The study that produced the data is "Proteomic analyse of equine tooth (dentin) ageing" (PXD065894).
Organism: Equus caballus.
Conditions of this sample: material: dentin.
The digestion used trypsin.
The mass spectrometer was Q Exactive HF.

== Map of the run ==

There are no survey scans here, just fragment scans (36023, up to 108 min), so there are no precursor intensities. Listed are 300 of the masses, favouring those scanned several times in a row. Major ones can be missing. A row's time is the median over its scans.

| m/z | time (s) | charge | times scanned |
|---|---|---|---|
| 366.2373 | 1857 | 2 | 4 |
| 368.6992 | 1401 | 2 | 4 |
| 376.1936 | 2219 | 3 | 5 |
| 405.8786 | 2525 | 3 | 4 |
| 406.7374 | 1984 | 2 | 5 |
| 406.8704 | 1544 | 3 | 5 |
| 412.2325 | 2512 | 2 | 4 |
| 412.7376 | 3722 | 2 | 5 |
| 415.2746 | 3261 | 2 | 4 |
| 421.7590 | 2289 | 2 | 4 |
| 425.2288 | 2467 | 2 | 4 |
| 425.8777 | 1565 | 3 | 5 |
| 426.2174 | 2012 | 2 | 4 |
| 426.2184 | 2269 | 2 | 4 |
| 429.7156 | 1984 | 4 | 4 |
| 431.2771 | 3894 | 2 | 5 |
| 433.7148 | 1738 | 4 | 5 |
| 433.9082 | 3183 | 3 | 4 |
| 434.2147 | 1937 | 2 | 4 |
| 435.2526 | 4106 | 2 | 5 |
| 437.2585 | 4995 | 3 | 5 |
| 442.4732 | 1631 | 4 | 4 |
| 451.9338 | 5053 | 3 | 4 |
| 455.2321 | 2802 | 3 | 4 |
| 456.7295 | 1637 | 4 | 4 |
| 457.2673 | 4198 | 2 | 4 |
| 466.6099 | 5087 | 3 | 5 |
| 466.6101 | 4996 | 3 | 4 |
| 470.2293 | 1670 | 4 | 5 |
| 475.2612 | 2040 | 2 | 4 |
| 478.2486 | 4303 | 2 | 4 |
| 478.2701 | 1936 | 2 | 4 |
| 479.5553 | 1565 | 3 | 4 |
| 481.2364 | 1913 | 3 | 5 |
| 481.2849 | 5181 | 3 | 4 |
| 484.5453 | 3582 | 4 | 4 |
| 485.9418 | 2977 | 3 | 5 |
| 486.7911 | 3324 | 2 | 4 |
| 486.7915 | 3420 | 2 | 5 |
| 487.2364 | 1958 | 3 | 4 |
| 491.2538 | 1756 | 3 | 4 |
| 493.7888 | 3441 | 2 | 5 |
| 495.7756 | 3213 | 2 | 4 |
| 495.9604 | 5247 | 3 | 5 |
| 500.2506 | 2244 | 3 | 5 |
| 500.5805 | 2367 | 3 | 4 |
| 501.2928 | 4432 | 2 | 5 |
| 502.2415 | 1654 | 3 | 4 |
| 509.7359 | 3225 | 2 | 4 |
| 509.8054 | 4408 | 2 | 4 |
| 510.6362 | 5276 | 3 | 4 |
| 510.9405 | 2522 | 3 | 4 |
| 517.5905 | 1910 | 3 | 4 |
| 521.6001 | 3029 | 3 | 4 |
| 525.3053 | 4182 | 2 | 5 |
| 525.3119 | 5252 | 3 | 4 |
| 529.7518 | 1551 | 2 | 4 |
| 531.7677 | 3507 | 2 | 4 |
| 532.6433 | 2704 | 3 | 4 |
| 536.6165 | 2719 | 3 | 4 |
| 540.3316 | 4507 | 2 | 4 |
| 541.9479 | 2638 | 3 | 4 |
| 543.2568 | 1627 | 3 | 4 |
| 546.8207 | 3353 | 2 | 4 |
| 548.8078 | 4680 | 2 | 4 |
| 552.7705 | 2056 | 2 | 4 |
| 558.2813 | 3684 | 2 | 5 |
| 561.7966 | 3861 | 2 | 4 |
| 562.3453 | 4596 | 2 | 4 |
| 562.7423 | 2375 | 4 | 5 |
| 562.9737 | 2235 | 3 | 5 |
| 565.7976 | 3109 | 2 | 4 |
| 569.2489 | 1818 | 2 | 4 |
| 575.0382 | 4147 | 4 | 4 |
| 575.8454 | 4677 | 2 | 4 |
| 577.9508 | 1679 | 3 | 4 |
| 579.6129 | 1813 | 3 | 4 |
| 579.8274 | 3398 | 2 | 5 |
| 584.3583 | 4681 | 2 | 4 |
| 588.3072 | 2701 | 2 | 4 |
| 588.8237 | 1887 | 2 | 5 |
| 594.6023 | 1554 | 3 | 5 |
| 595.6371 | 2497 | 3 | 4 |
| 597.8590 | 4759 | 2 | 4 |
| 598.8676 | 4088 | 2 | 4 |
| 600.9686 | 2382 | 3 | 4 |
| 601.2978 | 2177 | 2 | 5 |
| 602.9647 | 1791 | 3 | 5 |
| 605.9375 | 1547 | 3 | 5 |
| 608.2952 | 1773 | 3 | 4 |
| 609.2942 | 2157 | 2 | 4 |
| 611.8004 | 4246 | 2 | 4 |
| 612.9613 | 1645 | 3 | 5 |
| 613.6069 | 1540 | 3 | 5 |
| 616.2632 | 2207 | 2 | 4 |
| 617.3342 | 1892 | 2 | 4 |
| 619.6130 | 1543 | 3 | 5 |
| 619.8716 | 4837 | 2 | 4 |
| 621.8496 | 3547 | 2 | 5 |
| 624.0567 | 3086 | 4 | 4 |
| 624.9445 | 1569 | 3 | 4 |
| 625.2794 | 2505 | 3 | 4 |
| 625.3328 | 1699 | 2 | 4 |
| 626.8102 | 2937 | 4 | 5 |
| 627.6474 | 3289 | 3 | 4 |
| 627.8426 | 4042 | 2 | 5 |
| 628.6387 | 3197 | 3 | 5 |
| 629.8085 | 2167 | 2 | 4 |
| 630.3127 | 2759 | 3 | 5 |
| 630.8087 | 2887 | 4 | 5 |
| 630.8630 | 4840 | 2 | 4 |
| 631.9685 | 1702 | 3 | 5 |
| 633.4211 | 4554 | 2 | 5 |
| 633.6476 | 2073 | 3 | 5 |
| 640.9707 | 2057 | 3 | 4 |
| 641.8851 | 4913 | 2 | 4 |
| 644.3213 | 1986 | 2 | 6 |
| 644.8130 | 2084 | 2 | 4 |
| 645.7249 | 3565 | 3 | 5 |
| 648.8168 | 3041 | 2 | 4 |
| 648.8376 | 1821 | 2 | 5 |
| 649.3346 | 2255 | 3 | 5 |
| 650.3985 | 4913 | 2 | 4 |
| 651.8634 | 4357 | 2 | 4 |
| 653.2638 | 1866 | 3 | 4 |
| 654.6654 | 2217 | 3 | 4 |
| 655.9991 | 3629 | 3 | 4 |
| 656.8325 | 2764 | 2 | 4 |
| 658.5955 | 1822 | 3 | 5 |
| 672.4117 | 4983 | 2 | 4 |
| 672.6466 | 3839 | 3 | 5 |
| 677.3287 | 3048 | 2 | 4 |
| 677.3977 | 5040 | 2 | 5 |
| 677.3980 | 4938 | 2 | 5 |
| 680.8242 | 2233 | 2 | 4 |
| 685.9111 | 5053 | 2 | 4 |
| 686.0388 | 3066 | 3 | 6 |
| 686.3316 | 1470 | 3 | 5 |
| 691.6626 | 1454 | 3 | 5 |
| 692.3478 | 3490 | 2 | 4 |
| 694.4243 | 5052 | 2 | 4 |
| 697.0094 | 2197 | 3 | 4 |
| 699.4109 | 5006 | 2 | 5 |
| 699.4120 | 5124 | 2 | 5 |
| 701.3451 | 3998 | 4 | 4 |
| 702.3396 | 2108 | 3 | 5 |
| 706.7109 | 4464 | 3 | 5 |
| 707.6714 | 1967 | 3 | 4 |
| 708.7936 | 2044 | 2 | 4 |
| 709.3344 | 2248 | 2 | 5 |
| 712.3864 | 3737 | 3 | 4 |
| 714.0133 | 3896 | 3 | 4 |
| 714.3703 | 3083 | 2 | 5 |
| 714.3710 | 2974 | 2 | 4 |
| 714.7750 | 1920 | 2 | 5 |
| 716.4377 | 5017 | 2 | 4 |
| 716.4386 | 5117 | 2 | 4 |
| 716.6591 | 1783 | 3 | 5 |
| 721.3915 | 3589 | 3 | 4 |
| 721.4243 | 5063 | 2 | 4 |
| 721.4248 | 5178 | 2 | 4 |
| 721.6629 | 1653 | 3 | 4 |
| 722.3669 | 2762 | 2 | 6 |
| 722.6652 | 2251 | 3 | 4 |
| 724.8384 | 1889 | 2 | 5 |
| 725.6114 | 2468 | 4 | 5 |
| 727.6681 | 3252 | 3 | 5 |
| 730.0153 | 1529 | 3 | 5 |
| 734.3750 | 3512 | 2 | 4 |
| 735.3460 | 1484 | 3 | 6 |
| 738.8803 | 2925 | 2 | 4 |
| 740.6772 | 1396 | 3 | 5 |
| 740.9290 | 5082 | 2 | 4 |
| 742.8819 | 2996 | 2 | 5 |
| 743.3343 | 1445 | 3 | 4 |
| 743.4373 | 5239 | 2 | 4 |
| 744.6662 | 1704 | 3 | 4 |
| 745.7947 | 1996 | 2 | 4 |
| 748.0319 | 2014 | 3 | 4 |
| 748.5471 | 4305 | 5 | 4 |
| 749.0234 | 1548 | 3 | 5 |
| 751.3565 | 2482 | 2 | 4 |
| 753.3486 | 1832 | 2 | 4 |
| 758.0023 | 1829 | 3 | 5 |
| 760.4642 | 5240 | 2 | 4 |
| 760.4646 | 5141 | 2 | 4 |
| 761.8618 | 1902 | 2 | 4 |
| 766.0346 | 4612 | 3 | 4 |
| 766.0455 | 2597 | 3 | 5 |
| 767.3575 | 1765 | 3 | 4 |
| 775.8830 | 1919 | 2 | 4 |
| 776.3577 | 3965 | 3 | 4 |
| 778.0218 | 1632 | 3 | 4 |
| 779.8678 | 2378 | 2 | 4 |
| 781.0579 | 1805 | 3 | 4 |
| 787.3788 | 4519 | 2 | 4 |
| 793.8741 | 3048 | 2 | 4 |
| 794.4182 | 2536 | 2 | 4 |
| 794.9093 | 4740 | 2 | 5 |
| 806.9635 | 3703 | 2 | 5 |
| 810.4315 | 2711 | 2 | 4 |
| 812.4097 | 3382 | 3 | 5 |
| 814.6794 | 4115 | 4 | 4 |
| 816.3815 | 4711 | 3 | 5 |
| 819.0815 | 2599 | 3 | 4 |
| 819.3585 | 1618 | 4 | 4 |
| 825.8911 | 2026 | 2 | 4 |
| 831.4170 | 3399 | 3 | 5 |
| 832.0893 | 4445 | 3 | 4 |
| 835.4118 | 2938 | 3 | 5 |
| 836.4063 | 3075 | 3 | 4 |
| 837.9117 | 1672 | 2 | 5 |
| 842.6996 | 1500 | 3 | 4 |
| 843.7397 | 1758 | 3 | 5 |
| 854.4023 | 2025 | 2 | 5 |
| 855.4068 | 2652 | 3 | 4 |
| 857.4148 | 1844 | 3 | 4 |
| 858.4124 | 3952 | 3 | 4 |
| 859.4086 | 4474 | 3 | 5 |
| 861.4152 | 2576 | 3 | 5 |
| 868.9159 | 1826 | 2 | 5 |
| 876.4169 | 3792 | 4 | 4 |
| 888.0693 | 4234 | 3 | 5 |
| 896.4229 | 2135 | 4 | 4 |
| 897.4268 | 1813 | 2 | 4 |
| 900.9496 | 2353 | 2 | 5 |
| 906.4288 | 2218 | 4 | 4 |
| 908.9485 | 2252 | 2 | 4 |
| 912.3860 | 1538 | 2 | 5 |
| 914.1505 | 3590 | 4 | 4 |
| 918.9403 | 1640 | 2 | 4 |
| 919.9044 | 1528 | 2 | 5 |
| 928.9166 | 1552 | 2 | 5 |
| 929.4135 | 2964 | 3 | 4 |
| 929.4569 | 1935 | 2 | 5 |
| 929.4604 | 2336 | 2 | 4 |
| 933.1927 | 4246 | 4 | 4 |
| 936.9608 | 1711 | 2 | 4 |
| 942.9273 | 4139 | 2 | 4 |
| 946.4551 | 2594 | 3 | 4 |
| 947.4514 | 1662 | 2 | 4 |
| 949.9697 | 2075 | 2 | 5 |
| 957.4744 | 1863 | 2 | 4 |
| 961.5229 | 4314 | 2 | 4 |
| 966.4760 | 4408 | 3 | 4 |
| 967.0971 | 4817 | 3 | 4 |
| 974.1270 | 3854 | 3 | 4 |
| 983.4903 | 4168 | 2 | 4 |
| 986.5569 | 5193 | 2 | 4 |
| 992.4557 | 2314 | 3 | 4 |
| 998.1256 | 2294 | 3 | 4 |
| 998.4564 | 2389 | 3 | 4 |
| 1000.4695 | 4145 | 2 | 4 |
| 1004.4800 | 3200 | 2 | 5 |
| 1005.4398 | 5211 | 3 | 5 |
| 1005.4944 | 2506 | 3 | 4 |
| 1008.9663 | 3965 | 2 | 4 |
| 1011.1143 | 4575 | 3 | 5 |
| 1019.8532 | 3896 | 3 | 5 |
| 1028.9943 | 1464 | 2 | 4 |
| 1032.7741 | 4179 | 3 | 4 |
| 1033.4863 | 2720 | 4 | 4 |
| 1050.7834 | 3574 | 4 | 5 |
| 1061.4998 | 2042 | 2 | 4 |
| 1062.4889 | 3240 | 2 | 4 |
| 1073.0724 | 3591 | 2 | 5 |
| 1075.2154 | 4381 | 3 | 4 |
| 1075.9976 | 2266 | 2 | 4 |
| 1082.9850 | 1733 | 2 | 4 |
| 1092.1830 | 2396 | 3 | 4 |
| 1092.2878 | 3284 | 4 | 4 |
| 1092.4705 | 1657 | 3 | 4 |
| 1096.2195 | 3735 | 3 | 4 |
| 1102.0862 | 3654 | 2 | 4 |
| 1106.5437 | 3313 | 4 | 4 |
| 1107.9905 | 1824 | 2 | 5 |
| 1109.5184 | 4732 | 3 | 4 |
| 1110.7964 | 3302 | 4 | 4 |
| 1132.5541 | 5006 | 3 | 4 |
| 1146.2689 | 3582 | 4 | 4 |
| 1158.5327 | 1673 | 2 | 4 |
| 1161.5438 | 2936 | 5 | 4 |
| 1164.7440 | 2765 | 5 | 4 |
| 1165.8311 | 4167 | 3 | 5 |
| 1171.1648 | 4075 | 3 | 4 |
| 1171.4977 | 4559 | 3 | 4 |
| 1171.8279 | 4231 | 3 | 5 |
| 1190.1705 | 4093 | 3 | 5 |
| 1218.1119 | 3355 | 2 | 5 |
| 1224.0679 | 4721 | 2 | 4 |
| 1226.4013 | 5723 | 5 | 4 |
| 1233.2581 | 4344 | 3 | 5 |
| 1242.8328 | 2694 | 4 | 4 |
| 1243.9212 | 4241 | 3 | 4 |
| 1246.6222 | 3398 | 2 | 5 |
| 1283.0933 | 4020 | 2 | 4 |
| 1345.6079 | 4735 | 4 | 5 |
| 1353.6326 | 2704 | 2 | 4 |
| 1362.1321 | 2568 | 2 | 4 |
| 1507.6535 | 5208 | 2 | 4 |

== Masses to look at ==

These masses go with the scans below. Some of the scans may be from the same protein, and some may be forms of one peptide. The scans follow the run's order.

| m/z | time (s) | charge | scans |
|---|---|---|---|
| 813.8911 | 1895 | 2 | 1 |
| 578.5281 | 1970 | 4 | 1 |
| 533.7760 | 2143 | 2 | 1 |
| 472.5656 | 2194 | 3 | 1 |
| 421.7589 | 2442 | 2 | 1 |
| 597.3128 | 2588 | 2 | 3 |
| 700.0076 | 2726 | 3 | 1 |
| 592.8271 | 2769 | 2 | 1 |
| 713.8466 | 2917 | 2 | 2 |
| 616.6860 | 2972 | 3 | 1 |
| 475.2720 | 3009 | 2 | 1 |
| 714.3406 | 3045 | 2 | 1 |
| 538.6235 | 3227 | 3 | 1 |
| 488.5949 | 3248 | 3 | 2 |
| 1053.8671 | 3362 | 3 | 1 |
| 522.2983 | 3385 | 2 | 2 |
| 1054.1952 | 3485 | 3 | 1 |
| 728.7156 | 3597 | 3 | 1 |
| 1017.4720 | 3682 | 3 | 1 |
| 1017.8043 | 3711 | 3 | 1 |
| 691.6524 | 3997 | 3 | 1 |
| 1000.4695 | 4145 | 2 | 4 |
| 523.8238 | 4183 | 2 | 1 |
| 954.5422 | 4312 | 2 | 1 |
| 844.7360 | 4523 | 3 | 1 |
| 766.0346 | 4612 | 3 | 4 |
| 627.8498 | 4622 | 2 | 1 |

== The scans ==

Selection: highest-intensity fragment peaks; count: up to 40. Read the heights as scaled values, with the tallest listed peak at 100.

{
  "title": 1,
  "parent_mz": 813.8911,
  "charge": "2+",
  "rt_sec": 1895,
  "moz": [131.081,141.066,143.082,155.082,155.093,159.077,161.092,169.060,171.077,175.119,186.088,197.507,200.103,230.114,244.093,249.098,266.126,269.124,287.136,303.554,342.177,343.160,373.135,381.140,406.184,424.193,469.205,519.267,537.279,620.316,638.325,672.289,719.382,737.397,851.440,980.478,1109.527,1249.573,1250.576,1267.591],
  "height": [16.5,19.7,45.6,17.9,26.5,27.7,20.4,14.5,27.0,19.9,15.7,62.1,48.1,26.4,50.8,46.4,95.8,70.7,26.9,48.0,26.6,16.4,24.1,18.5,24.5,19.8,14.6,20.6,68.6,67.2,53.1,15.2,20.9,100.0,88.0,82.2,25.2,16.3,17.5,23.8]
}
Best hit: HQGTITVNEEGTQAAA (confident)
Matched peaks: y2 161.092; b2 266.126; b4 424.193; b5 537.279; b6 638.325; b7 737.397; b8 851.440; b9 980.478; b10 1109.527; b12 1267.591; y2-18 143.082; y4-18 342.177; y4-17 343.160; b2-17 249.098; b4-18 406.184; b5-18 519.267; b6-18 620.316; b7-18 719.382; b12-18 1249.573; b12-17 1250.576; int. GT-28 131.081; int. GT-18 141.066; int. GT 159.077; int. QG 186.088; int. QA 200.103; int. TQ 230.114; int. NE 244.093; int. QGT-18 269.124; int. QGT 287.136; int. NEE 373.135

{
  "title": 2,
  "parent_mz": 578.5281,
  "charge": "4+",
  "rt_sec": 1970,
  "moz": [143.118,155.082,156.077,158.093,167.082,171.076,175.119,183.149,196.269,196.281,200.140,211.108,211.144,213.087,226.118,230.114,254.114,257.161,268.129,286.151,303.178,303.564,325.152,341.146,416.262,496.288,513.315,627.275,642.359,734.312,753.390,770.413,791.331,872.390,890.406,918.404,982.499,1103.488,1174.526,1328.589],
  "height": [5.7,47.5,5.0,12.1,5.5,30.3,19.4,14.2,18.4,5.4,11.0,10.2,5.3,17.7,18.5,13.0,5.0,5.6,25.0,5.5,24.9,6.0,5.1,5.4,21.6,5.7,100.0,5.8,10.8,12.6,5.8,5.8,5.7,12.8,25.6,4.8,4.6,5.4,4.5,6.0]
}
Best hit: GPAGGAGPHREPEDPDQEPLGAR selected as M+1 (probable)
Matched peaks: y1 175.119; y3 303.178; y4 416.262; y5 513.315; y5^2 257.161; y6 642.359; y7 770.413; y9 982.499; b2 155.082; b3 226.118; b14 1328.589; y1-17 158.093; y3-17 286.151; y5-17 496.288; y7-17 753.390; int. PL-28 183.149; int. PL 211.144; int. DP 213.087; int. PDQ 341.146

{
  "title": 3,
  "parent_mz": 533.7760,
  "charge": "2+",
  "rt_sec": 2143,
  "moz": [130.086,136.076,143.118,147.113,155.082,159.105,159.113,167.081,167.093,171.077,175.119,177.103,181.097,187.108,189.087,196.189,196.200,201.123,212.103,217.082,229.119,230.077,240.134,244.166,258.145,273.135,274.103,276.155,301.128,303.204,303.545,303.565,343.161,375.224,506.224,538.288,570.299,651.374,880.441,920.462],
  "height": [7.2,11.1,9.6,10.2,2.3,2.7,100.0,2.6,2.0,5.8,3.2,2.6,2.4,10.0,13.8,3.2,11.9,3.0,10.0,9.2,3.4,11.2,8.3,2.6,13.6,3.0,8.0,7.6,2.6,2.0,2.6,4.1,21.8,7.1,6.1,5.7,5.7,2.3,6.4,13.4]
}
Best hit: SVNDLYVQ[Deamidated]K (confident)
Matched peaks: y1 147.113; y2 276.155; y3 375.224; y4 538.288; y5 651.374; y7 880.441; b2 187.108; y1-17 130.086; y2-18 258.145; a2 159.113; int. DL-28 201.123; int. DL 229.119; int. ND 230.077; int. NDL 343.161; int. NDLY 506.224; imm. Y 136.076

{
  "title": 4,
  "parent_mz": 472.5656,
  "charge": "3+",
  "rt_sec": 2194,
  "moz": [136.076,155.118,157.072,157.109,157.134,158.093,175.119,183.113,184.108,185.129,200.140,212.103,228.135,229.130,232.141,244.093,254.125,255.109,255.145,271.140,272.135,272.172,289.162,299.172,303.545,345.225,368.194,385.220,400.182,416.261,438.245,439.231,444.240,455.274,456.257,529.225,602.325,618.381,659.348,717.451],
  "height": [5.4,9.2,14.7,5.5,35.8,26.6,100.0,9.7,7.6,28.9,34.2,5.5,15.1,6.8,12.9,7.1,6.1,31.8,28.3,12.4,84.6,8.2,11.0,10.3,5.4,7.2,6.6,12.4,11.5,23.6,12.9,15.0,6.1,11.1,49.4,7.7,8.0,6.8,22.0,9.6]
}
Best hit: [Carbamidomethyl]-VNEEEVGGEALGR (likely)
Matched peaks: y1 175.119; y2 232.141; y3 345.225; y4 416.261; y6 602.325; y7 659.348; b2 271.140; b3 400.182; b4 529.225; y1-18 157.109; y1-17 158.093; int. GGE 244.093

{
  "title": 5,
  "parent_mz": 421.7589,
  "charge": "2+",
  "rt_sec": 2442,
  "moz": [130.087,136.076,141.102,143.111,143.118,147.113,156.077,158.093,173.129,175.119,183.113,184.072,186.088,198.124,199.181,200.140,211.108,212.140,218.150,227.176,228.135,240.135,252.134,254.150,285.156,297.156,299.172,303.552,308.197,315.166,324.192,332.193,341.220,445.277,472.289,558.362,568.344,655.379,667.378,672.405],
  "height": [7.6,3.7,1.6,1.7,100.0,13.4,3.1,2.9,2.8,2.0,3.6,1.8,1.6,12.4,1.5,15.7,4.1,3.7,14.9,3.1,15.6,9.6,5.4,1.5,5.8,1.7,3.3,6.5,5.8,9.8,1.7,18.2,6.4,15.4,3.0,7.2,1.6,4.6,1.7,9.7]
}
Best hit: [Carbamidomethyl]-LNILNAK (probable)
Matched peaks: y1 147.113; y2 218.150; y3 332.193; y4 445.277; y5 558.362; y6 672.405; b2 285.156; y1-17 130.087; y2-18 200.140; y3-17 315.166; y6-17 655.379; a1 143.118; int. NA-28 158.093; int. NA 186.088; int. IL-28 199.181; int. IL 227.176; int. NI 228.135; int. LNA 299.172; int. NIL 341.220

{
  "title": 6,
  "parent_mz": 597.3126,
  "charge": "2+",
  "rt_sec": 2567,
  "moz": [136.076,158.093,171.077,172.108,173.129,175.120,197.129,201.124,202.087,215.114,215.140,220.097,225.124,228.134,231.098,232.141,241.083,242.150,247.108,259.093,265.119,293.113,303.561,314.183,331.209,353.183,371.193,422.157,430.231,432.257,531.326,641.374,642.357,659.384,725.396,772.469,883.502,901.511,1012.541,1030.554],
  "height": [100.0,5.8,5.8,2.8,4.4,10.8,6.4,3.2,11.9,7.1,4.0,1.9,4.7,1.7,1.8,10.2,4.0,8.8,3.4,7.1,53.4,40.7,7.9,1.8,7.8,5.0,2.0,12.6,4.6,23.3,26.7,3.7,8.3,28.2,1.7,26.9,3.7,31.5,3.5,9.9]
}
Best hit: YEELQVTVGR (confident)
Matched peaks: y1 175.120; y2 232.141; y3 331.209; y4 432.257; y5 531.326; y6 659.384; y7 772.469; y8 901.511; y9 1030.554; b2 293.113; b3 422.157; y1-17 158.093; y2-17 215.114; y3-17 314.183; y6-18 641.374; y6-17 642.357; y8-18 883.502; y9-18 1012.541; a2 265.119; int. VT-28 173.129; int. VT 201.124; int. QV 228.134; int. EE-28 231.098; int. EE-18 241.083; int. LQ 242.150; int. EE 259.093; int. ELQ-18 353.183; int. ELQ 371.193; imm. Y 136.076

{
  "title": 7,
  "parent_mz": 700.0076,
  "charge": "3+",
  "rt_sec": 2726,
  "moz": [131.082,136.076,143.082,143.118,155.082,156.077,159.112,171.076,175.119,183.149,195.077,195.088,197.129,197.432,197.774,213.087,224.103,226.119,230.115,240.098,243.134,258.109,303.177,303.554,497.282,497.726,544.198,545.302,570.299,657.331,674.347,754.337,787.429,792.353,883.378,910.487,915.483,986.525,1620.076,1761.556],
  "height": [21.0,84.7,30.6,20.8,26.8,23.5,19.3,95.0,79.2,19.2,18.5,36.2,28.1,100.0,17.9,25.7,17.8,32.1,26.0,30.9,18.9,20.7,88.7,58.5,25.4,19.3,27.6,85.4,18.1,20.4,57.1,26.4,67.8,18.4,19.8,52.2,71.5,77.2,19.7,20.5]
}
Best hit: M[Oxidation]VHC[Carbamidomethyl]PIETQAQLELEQR (confident)
Matched peaks: y1 175.119; y2 303.177; y4 545.302; y5 674.347; y6 787.429; y7 915.483; y8 986.525; b4 544.198; b6 754.337; b7 883.378

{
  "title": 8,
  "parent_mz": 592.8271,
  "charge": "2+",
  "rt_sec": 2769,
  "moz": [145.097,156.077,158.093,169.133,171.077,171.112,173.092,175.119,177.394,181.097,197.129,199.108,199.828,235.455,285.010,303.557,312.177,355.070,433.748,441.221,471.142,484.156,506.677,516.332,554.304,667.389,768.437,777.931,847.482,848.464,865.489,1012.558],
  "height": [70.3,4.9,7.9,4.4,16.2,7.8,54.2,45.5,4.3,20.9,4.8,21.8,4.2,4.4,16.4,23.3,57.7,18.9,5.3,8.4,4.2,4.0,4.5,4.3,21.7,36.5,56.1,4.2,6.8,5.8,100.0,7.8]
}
Best hit: TAFPTLLEHR (confident)
Matched peaks: y1 175.119; y2 312.177; y3 441.221; y4 554.304; y5 667.389; y6 768.437; y7 865.489; y8 1012.558; b2 173.092; y1-17 158.093; y7-18 847.482; y7-17 848.464; a2 145.097; int. PT-28 171.112; int. PT-18 181.097; int. PT 199.108

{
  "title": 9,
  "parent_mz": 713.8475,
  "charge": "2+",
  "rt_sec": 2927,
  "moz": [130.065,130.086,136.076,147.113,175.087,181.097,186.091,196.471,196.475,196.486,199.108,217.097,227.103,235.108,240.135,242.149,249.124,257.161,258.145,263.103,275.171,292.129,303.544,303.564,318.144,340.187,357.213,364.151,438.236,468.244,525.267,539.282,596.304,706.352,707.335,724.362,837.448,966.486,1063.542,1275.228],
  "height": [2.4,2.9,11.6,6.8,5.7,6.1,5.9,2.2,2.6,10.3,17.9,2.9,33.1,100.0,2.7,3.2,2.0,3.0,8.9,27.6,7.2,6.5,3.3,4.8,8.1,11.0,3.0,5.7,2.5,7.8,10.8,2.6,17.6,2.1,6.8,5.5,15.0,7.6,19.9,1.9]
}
Best hit: DFTPELQASYQK (confident)
Matched peaks: y1 147.113; y2 275.171; y3 438.236; y4 525.267; y5 596.304; y6 724.362; y7 837.448; y8 966.486; y9 1063.542; b2 263.103; b3 364.151; y1-17 130.086; y2-18 257.161; y2-17 258.145; y6-18 706.352; y6-17 707.335; a2 235.108; int. TP-18 181.097; int. TP 199.108; int. PE 227.103; int. LQ 242.149; int. FT 249.124; int. YQ 292.129; int. PEL 340.187; int. PELQ 468.244; int. PELQA 539.282; imm. Y 136.076

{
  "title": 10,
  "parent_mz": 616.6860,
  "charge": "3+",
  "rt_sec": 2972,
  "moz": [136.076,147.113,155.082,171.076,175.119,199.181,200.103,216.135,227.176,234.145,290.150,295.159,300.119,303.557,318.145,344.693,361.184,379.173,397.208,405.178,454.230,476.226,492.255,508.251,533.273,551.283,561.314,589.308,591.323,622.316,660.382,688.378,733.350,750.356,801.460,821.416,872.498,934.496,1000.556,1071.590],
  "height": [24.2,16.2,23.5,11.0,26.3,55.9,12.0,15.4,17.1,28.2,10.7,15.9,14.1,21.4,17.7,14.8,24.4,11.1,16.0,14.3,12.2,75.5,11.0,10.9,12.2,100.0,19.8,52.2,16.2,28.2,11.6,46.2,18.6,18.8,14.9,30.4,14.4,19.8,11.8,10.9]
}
Best hit: LLPPGSHIVIAQAPGYSK (confident)
Matched peaks: y1 147.113; y2 234.145; y3 397.208; y4 454.230; y5 551.283; y6 622.316; y8 821.416; y9 934.496; b2 227.176; y2-18 216.135; y5-18 533.273; y7-17 733.350; a2 199.181; int. PG 155.082; int. AQ 200.103; int. PGY 318.145; int. PGSH 379.173; int. PGYS 405.178; int. PPGSH 476.226; int. PGSHI 492.255; int. PPGSHI 589.308; int. PGSHIV 591.323; imm. Y 136.076

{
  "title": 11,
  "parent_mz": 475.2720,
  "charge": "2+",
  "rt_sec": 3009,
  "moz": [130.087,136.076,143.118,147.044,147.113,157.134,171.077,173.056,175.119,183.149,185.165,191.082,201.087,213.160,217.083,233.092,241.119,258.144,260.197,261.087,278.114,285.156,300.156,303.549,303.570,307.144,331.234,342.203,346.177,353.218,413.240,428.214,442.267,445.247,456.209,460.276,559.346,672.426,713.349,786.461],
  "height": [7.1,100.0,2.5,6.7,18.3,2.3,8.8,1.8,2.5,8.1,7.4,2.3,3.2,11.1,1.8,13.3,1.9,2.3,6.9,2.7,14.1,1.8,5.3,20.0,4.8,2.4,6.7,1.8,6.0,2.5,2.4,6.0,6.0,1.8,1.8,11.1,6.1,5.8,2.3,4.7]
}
Best hit: YNLVEALK (confident)
Matched peaks: y1 147.113; y2 260.197; y3 331.234; y4 460.276; y5 559.346; y6 672.426; b2 278.114; y1-17 130.087; y4-18 442.267; b2-17 261.087; int. LV-28 185.165; int. EA 201.087; int. LV 213.160; int. VEA 300.156; int. LVE 342.203; int. LVEA 413.240; imm. Y 136.076

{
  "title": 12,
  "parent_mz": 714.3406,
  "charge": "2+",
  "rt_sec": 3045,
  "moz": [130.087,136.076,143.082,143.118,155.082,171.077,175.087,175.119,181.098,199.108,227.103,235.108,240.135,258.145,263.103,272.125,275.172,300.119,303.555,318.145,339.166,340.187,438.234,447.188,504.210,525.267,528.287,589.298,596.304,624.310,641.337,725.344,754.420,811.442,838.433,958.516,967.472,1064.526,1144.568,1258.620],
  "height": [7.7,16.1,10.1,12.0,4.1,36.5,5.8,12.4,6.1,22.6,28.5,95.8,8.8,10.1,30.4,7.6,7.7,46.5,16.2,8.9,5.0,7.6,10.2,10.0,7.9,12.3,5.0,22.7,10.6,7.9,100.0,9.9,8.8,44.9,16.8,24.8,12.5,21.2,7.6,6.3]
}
Compared with scan 9, this peptide measures about 0.99 Da heavier. Recurring here: scan 9's b2, y2, y3, y4 and y5. Moved by the same mass: scan 9's y6 to 725.344, y7 to 838.433, y8 to 967.472, y9 to 1064.526.
Best hit: DFTPELQ[Deamidated]ASYQK (confident)
Matched peaks: y2 275.172; y3 438.234; y4 525.267; y5 596.304; y6 725.344; y7 838.433; y8 967.472; y9 1064.526; b2 263.103; y1-17 130.087; y2-17 258.145; a2 235.108; int. PEL 340.187; imm. Y 136.076

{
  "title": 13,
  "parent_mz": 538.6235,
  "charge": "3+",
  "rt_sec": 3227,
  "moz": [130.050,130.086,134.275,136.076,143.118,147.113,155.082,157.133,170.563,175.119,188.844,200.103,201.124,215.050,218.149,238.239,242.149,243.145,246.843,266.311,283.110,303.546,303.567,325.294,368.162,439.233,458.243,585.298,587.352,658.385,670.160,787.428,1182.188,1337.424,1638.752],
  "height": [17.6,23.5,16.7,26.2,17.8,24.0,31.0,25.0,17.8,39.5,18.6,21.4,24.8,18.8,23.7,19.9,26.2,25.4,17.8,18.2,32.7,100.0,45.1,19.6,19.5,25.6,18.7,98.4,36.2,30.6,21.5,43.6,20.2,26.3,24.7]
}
Best hit: NKLNDLEEALQQAK (confident)
Matched peaks: y1 147.113; y2 218.149; y5 587.352; y6 658.385; y7 787.428; b2 243.145; b5 585.298; y1-17 130.086; y2-17 201.124

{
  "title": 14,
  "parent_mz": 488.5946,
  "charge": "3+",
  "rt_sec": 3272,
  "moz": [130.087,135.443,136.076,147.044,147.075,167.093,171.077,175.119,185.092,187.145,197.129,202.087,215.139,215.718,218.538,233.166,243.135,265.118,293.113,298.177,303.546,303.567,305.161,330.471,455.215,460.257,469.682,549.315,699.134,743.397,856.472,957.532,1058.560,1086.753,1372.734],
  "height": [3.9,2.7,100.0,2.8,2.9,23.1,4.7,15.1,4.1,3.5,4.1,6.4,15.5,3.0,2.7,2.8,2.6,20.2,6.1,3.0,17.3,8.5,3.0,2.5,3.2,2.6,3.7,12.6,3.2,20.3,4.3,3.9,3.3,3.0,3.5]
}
Best hit: YEITTIH[Carbamidomethyl]NLFR (probable)
Matched peaks: y1 175.119; y4 549.315; y5 743.397; y6 856.472; y7 957.532; y8 1058.560; b2 293.113; y2-17 305.161; a2 265.118; int. IT-28 187.145; int. IT-18 197.129; int. IT 215.139; int. EI 243.135; imm. Y 136.076

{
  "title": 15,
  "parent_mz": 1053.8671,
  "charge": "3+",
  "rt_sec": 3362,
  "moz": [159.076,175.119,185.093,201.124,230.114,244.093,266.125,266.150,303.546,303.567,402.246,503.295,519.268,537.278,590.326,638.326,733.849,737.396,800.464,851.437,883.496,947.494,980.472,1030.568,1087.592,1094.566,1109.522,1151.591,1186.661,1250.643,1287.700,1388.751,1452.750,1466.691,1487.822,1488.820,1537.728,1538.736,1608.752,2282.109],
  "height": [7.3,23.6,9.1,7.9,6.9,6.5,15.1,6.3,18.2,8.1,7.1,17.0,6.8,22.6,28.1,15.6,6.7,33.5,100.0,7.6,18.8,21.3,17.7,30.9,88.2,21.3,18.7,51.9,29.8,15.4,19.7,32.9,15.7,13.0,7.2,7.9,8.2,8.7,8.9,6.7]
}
Compared with scan 1, this peptide measures about 1532.81 Da heavier. Recurring here: scan 1's b2, b5, b6, b7, b8, b9 and b10.
Best hit: HQGTITVNEEGTQAAAVTTVGFM[Oxidation]PLSTQVR (confident)
Matched peaks: y1 175.119; y3 402.246; y4 503.295; y5 590.326; y7 800.464; y8 947.494; y9 1094.566; y10 1151.591; y13 1452.750; b2 266.125; b5 537.278; b6 638.326; b7 737.396; b8 851.437; b9 980.472; b10 1109.522; b14 1466.691; b14^2 733.849; b15 1537.728; b16 1608.752; y8-64 883.496; y9-64 1030.568; y10-64 1087.592; y11-64 1186.661; y12-64 1287.700; y13-64 1388.751; y14-64 1487.822; b5-18 519.268; int. GT 159.076; int. TV 201.124; int. TQ 230.114; int. NE 244.093; y14-64 iso1 1488.820; b15 iso1 1538.736

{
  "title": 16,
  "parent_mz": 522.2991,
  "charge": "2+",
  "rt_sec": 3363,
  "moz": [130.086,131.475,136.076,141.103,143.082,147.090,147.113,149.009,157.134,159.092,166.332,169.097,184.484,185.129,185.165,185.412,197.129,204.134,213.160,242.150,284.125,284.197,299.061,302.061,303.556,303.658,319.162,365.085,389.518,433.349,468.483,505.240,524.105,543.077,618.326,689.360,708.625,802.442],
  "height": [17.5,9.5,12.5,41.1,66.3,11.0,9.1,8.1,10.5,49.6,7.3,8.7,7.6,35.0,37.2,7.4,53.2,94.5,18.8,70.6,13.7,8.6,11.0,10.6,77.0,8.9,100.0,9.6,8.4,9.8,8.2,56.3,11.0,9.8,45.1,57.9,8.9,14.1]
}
Best hit: AAVLALWD[Carbamidomethyl]K (likely) or AAVLALWDK[Carbamidomethyl] (unlikely)
Localization is not certain.
Matched peaks, assuming the first: y1 147.113; y2 319.162; y3 505.240; y4 618.326; y5 689.360; y6 802.442; b2 143.082; b3 242.150; y1-17 130.086; int. LA-28 157.134; int. LA 185.129; int. VL-28 185.165; int. VL 213.160; int. AVL 284.197; imm. W 159.092

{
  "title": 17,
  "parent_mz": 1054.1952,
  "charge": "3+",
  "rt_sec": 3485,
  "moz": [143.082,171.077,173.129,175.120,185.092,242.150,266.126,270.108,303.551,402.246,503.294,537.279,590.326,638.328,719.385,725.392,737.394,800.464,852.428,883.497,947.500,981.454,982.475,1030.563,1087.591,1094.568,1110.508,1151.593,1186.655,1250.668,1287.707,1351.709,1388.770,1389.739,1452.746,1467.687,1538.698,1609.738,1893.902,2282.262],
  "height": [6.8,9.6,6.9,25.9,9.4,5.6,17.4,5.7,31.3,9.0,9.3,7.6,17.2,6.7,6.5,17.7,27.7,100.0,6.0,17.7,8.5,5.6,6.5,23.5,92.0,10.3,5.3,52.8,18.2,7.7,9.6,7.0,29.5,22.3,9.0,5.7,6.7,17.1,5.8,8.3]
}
Compared with scan 15, this peptide measures about 0.98 Da heavier. The peaks in common include that scan's y3, y4, y5, y7, y8, y9, y10 and y13. Shifted by that mass: scan 15's b8 to 852.428, b9 to 981.454, b10 to 1110.508, b14 to 1467.687, b15 to 1538.698.
Best hit: HQGTITVN[Deamidated]EEGTQAAAVTTVGFM[Oxidation]PLSTQVR (confident)
Matched peaks: y1 175.120; y3 402.246; y4 503.294; y5 590.326; y7 800.464; y8 947.500; y9 1094.568; y10 1151.593; y11 1250.668; y12 1351.709; y13 1452.746; b2 266.126; b5 537.279; b6 638.328; b7 737.394; b8 852.428; b9 981.454; b10 1110.508; b14 1467.687; b15 1538.698; b16 1609.738; y8-64 883.497; y9-64 1030.563; y10-64 1087.591; y11-64 1186.655; y12-64 1287.707; b7-18 719.385; b19-17 1893.902; int. AA 143.082; int. AAV 242.150

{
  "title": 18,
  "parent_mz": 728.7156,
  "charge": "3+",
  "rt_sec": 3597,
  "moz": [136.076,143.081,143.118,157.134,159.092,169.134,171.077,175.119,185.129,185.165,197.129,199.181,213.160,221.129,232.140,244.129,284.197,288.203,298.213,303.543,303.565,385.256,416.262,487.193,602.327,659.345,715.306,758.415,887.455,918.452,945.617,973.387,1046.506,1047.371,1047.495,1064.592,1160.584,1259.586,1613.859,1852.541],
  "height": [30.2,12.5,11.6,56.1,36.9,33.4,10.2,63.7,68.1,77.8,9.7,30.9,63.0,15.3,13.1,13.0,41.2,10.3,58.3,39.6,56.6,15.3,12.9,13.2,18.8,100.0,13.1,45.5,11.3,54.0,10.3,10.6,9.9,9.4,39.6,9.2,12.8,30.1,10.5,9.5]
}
Best hit: VLALWDKVNEEEVGGEALGR (confident)
Matched peaks: y1 175.119; y2 232.140; y4 416.262; y6 602.327; y7 659.345; y8 758.415; y9 887.455; y12 1259.586; b2 213.160; b3 284.197; a2 185.165; int. LA-28 157.134; int. LA 185.129; int. DK 244.129; int. LAL 298.213; imm. W 159.092

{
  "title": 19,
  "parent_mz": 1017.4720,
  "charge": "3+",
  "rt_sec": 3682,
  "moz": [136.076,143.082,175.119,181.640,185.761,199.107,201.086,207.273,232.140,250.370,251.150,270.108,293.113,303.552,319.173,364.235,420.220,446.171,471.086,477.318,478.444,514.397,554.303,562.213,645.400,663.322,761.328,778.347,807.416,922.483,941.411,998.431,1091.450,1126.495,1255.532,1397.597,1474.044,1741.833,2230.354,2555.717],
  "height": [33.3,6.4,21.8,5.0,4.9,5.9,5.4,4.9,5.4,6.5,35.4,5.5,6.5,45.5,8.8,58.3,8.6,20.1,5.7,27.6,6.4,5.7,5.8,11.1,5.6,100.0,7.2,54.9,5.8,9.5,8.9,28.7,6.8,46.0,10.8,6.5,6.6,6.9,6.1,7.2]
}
Best hit: LHLLPSM[Oxidation]NPDGYEVAAAEGAGYN[Deamidated]GWTSGR (likely) or LHLLP[Oxidation]SMNPDGYEVAAAEGAGYN[Deamidated]GWTSGR (unlikely)
Localization is not certain.
Matched peaks, assuming the first: y1 175.119; y2 232.140; y3 319.173; y4 420.220; y6 663.322; y7 778.347; y8 941.411; y9 998.431; y11 1126.495; y12 1255.532; y14 1397.597; b2 251.150; b3 364.235; b4 477.318; b8 922.483; y7-17 761.328; int. AA 143.082; int. AE 201.086; int. PDG 270.108; int. YE 293.113; int. PSM[Oxidation]N 446.171; int. PDGYE 562.213; imm. Y 136.076

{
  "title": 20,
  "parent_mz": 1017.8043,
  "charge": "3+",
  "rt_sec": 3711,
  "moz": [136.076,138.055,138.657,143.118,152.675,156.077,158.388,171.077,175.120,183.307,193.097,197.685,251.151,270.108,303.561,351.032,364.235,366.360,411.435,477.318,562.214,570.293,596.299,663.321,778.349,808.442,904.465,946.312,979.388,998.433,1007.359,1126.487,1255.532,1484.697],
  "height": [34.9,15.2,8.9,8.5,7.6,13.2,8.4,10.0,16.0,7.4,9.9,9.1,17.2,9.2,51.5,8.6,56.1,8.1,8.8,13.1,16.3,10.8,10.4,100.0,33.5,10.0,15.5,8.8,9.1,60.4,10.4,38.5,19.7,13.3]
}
Best hit: LHLLPSM[Oxidation]NPDGYEVAAAEGAGYN[Deamidated]GWTSGR selected as M+1 (likely)
Matched peaks: y1 175.120; y6 663.321; y7 778.349; y9 998.433; y11 1126.487; y12 1255.532; b2 251.151; b3 364.235; b4 477.318; b7 808.442; b11^2 596.299; b8-18 904.465; int. PDG 270.108; int. PDGYE 562.214; imm. Y 136.076

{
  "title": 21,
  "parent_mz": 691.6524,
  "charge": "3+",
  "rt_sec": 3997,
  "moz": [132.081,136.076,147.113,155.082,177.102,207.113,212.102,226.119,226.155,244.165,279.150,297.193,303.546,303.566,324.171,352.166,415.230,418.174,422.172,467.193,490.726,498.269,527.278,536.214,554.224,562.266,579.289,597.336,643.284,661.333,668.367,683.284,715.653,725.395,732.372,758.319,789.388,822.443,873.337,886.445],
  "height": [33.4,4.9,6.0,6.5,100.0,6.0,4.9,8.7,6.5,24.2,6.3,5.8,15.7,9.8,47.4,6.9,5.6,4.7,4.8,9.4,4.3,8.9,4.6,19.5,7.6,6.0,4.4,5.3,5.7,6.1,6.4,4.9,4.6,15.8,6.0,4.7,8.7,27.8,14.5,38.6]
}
Best hit: [Carbamidomethyl]-FFDSFGDLSNPGAVM[Oxidation]GNPK (likely)
Matched peaks: y1 147.113; y2 244.165; y4 415.230; y5 562.266; y6 661.333; y7 732.372; y8 789.388; y9 886.445; b2 352.166; b3 467.193; b4 554.224; b6 758.319; b7 873.337; y2-18 226.155; y5-64 498.269; y6-64 597.336; y8-64 725.395; y9-64 822.443; b4-18 536.214; b5-18 683.284; a1 177.102; a2 324.171; int. PG 155.082; int. NP 212.102; int. PGA 226.119; int. VM[Oxidation]GN 418.174

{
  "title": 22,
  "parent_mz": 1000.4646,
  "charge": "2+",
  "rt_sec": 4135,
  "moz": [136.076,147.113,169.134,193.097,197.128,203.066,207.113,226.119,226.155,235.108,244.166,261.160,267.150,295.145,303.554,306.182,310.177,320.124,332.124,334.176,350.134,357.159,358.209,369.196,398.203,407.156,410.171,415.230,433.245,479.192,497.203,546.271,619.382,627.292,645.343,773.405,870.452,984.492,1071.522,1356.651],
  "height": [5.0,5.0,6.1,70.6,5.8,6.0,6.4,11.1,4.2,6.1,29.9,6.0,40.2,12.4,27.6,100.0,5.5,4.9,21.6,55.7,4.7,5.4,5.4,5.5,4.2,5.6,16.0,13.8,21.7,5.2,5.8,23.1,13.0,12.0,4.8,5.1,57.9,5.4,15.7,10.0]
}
Best hit: FFDSFGDLSNPGAVMGNPK (confident)
Matched peaks: y1 147.113; y2 244.166; y3 358.209; y4 415.230; y5 546.271; y6 645.343; y8 773.405; y9 870.452; y10 984.492; y11 1071.522; y14 1356.651; b2 295.145; b3 410.171; b4 497.203; y2-18 226.155; y4-17 398.203; b4-18 479.192; a2 267.150; int. PGA 226.119; int. FGD 320.124; int. FDS-18 332.124; int. FDS 350.134; int. DSFG 407.156

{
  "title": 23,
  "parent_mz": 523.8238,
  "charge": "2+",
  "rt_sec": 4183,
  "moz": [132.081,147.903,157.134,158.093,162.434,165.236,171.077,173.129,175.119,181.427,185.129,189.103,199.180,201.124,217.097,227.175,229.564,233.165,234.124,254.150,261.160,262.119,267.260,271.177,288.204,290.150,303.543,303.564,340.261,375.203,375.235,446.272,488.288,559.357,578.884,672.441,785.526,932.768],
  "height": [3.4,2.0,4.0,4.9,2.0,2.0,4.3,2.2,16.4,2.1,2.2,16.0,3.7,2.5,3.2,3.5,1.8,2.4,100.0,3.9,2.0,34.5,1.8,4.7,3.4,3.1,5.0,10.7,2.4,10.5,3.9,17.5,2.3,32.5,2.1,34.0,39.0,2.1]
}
Best hit: [Carbamidomethyl]-GFLLLASLR (likely)
Matched peaks: y1 175.119; y2 288.204; y3 375.235; y4 446.272; y5 559.357; y6 672.441; y7 785.526; b2 262.119; b3 375.203; b4 488.288; y1-17 158.093; y2-17 271.177; a2 234.124; int. LA-28 157.134; int. SL-28 173.129; int. LA 185.129; int. LL-28 199.180; int. SL 201.124; int. LL 227.175; int. FL-28 233.165; int. FL 261.160; int. LLL 340.261

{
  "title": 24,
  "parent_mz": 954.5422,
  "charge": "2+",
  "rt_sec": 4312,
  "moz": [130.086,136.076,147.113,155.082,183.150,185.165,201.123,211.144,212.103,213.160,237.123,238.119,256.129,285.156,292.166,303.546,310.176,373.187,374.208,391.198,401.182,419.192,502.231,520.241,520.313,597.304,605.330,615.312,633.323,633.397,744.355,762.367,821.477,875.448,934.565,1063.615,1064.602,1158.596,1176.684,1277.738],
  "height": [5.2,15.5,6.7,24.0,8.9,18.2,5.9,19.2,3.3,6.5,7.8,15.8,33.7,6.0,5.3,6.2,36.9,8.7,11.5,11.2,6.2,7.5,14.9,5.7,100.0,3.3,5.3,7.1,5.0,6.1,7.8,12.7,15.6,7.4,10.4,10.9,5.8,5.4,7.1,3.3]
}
Best hit: LVPGTYTLEITSIPLYK (confident)
Matched peaks: y1 147.113; y2 310.176; y4 520.313; y5 633.397; y7 821.477; y8 934.565; y9 1063.615; y10 1176.684; y11 1277.738; b2 213.160; y1-17 130.086; y2-18 292.166; a2 185.165; int. PG 155.082; int. IP-28 183.150; int. SI 201.123; int. IP 211.144; int. PGT-18 238.119; int. PGT 256.129; int. PLY 374.208; int. PGTY 419.192; int. PGTYT 520.241; int. PGTYTL 633.323; imm. Y 136.076

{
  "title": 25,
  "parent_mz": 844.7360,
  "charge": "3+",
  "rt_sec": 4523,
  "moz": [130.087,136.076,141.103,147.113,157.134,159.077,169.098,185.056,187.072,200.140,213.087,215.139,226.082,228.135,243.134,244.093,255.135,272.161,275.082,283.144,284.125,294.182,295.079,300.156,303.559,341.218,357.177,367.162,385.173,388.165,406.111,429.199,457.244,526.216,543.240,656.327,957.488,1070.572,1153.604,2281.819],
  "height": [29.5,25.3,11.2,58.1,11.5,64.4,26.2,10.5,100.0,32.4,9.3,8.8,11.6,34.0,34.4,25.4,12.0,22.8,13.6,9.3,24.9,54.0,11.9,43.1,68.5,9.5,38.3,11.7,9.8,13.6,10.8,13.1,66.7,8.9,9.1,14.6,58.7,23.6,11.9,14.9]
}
Best hit: DALENIDPATQM[Oxidation]M[Oxidation]ILNC[Carbamidomethyl]IYFK (confident)
Matched peaks: y1 147.113; y2 294.182; y3 457.244; y7 957.488; y8 1070.572; b2 187.072; b3 300.156; b4 429.199; b5 543.240; b6 656.327; y1-17 130.087; y9-64 1153.604; b5-17 526.216; a2 159.077; a3 272.161; int. PA-28 141.103; int. PA 169.098; int. NI-28 200.140; int. DP 213.087; int. LE-28 215.139; int. EN-18 226.082; int. NI 228.135; int. LE 243.134; int. EN 244.093; int. NC[Carbamidomethyl] 275.082; int. DPA 284.125; int. M[Oxidation]M[Oxidation] 295.079; int. ILN 341.218; int. LEN 357.177; int. DPAT 385.173; int. LNC[Carbamidomethyl] 388.165; imm. Y 136.076

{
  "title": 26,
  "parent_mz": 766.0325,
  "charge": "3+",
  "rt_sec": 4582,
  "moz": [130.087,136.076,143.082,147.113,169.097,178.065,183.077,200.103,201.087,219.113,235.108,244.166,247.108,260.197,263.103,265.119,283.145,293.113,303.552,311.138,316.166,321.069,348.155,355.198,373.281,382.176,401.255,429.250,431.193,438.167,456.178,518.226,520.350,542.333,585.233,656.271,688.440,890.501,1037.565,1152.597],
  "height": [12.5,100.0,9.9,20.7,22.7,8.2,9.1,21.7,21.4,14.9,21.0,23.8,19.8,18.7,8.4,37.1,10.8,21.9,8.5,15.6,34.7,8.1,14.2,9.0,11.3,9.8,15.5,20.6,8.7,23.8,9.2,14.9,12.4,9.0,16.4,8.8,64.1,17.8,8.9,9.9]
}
Best hit: EYYFAEAQAADFSDPAFILK (confident)
Matched peaks: y1 147.113; y2 260.197; y3 373.281; y4 520.350; y6 688.440; y8 890.501; y9 1037.565; y10 1152.597; b2 293.113; b3 456.178; y1-17 130.087; b3-18 438.167; b4-18 585.233; b5-18 656.271; a2 265.119; int. AA 143.082; int. PA 169.097; int. AE-18 183.077; int. AQ 200.103; int. AE 201.087; int. FA 219.113; int. FS 235.108; int. DF 263.103; int. YF-28 283.145; int. YF 311.138; int. PAF 316.166; int. FAE 348.155; int. YFA 382.176; int. PAFI 429.250; int. DPAF 431.193; int. PAFIL 542.333; imm. Y 136.076

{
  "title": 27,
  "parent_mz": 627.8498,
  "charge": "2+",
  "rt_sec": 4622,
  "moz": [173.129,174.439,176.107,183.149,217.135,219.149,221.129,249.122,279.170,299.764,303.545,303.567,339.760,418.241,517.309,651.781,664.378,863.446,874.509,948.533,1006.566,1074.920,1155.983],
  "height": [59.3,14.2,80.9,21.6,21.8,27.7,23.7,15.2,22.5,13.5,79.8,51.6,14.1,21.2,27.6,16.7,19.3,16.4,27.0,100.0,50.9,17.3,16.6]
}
Best hit: FTVDRPFLFL (likely)
Matched peaks: y2 279.170; y8 1006.566; b2 249.122; b7 863.446; a2 221.129

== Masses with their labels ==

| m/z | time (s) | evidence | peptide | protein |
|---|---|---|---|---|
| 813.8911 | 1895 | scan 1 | HQGTITVNEEGTQAAA | SERPIND1 |
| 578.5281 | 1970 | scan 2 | GPAGGAGPHREPEDPDQEPLGAR selected as M+1 | CPZ |
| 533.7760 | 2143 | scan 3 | SVNDLYVQ[Deamidated]K | SERPIND1 |
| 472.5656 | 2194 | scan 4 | [Carbamidomethyl]-VNEEEVGGEALGR (uncertain) | HBB (or a close relative), if the peptide is right |
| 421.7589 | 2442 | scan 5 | [Carbamidomethyl]-LNILNAK | SERPIND1 |
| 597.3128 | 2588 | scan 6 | YEELQVTVGR | KRT2 of Homo sapiens (or a close relative), a contaminant |
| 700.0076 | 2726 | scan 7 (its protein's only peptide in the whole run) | M[Oxidation]VHC[Carbamidomethyl]PIETQAQLELEQR | RARRES2 (rests on one peptide) |
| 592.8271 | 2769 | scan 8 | TAFPTLLEHR | CPZ |
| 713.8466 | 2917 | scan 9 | DFTPELQASYQK | HBB (or a close relative) |
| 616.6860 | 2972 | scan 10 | LLPPGSHIVIAQAPGYSK | CPZ |
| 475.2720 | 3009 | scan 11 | YNLVEALK | SERPIND1 |
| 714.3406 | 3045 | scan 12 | DFTPELQ[Deamidated]ASYQK | HBB (or a close relative) |
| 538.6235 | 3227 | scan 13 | NKLNDLEEALQQAK | KRT2 of Homo sapiens (or a close relative), a contaminant |
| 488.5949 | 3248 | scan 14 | YEITTIH[Carbamidomethyl]NLFR | SERPIND1 |
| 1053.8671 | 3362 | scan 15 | HQGTITVNEEGTQAAAVTTVGFM[Oxidation]PLSTQVR | SERPIND1 |
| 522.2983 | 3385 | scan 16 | AAVLALWD[Carbamidomethyl]K (uncertain) | HBB (or a close relative), if the peptide is right |
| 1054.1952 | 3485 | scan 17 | HQGTITVN[Deamidated]EEGTQAAAVTTVGFM[Oxidation]PLSTQVR | SERPIND1 |
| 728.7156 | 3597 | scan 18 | VLALWDKVNEEEVGGEALGR | HBB (or a close relative) |
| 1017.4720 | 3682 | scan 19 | LHLLPSM[Oxidation]NPDGYEVAAAEGAGYN[Deamidated]GWTSGR (site uncertain) | CPZ |
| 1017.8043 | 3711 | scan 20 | LHLLPSM[Oxidation]NPDGYEVAAAEGAGYN[Deamidated]GWTSGR selected as M+1 (uncertain) | CPZ, if the peptide is right |
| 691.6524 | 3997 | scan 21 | [Carbamidomethyl]-FFDSFGDLSNPGAVM[Oxidation]GNPK (uncertain) | HBB (or a close relative), if the peptide is right |
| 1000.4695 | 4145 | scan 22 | FFDSFGDLSNPGAVMGNPK | HBB (or a close relative) |
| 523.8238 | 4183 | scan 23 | [Carbamidomethyl]-GFLLLASLR (uncertain) | THBS1, if the peptide is right |
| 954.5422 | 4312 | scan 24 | LVPGTYTLEITSIPLYK | FBN2 |
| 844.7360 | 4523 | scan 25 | DALENIDPATQM[Oxidation]M[Oxidation]ILNC[Carbamidomethyl]IYFK | SERPIND1 |
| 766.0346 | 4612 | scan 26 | EYYFAEAQAADFSDPAFILK | SERPIND1 |
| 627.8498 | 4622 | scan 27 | FTVDRPFLFL (uncertain) | SERPIND1, if the peptide is right |

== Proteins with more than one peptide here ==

- Scans 1, 3, 5, 11, 14, 15, 17, 25 and 26: 8 peptides of Serpin family D member 1 (SERPIND1, F7BM31). These scans cover residues 123-129, 190-200, 217-225, 239-258, 273-293, 400-407 and 436-465 of its 496 residues. Scan 27 may belong here too.
- Scans 2, 8, 10 and 19: 4 peptides of Carboxypeptidase Z (CPZ, A0A9L0SDZ5). These scans cover residues 59-68, 285-313, 543-560 and 604-626 of its 656 residues. Scan 20 may belong here too.
- Scans 6 and 13: 2 peptides of Keratin, type II cytoskeletal 2 epidermal (KRT2, P35908, Homo sapiens), a common contaminant. These scans cover residues 375-384 and 440-453 of its 639 residues.
- Scans 9, 12, 18 and 22: 3 peptides of Hemoglobin subunit beta (HBB, P02062). These scans cover residues 11-30, 41-59 and 121-132 of its 146 residues. Scans 4, 16 and 21 may belong here too.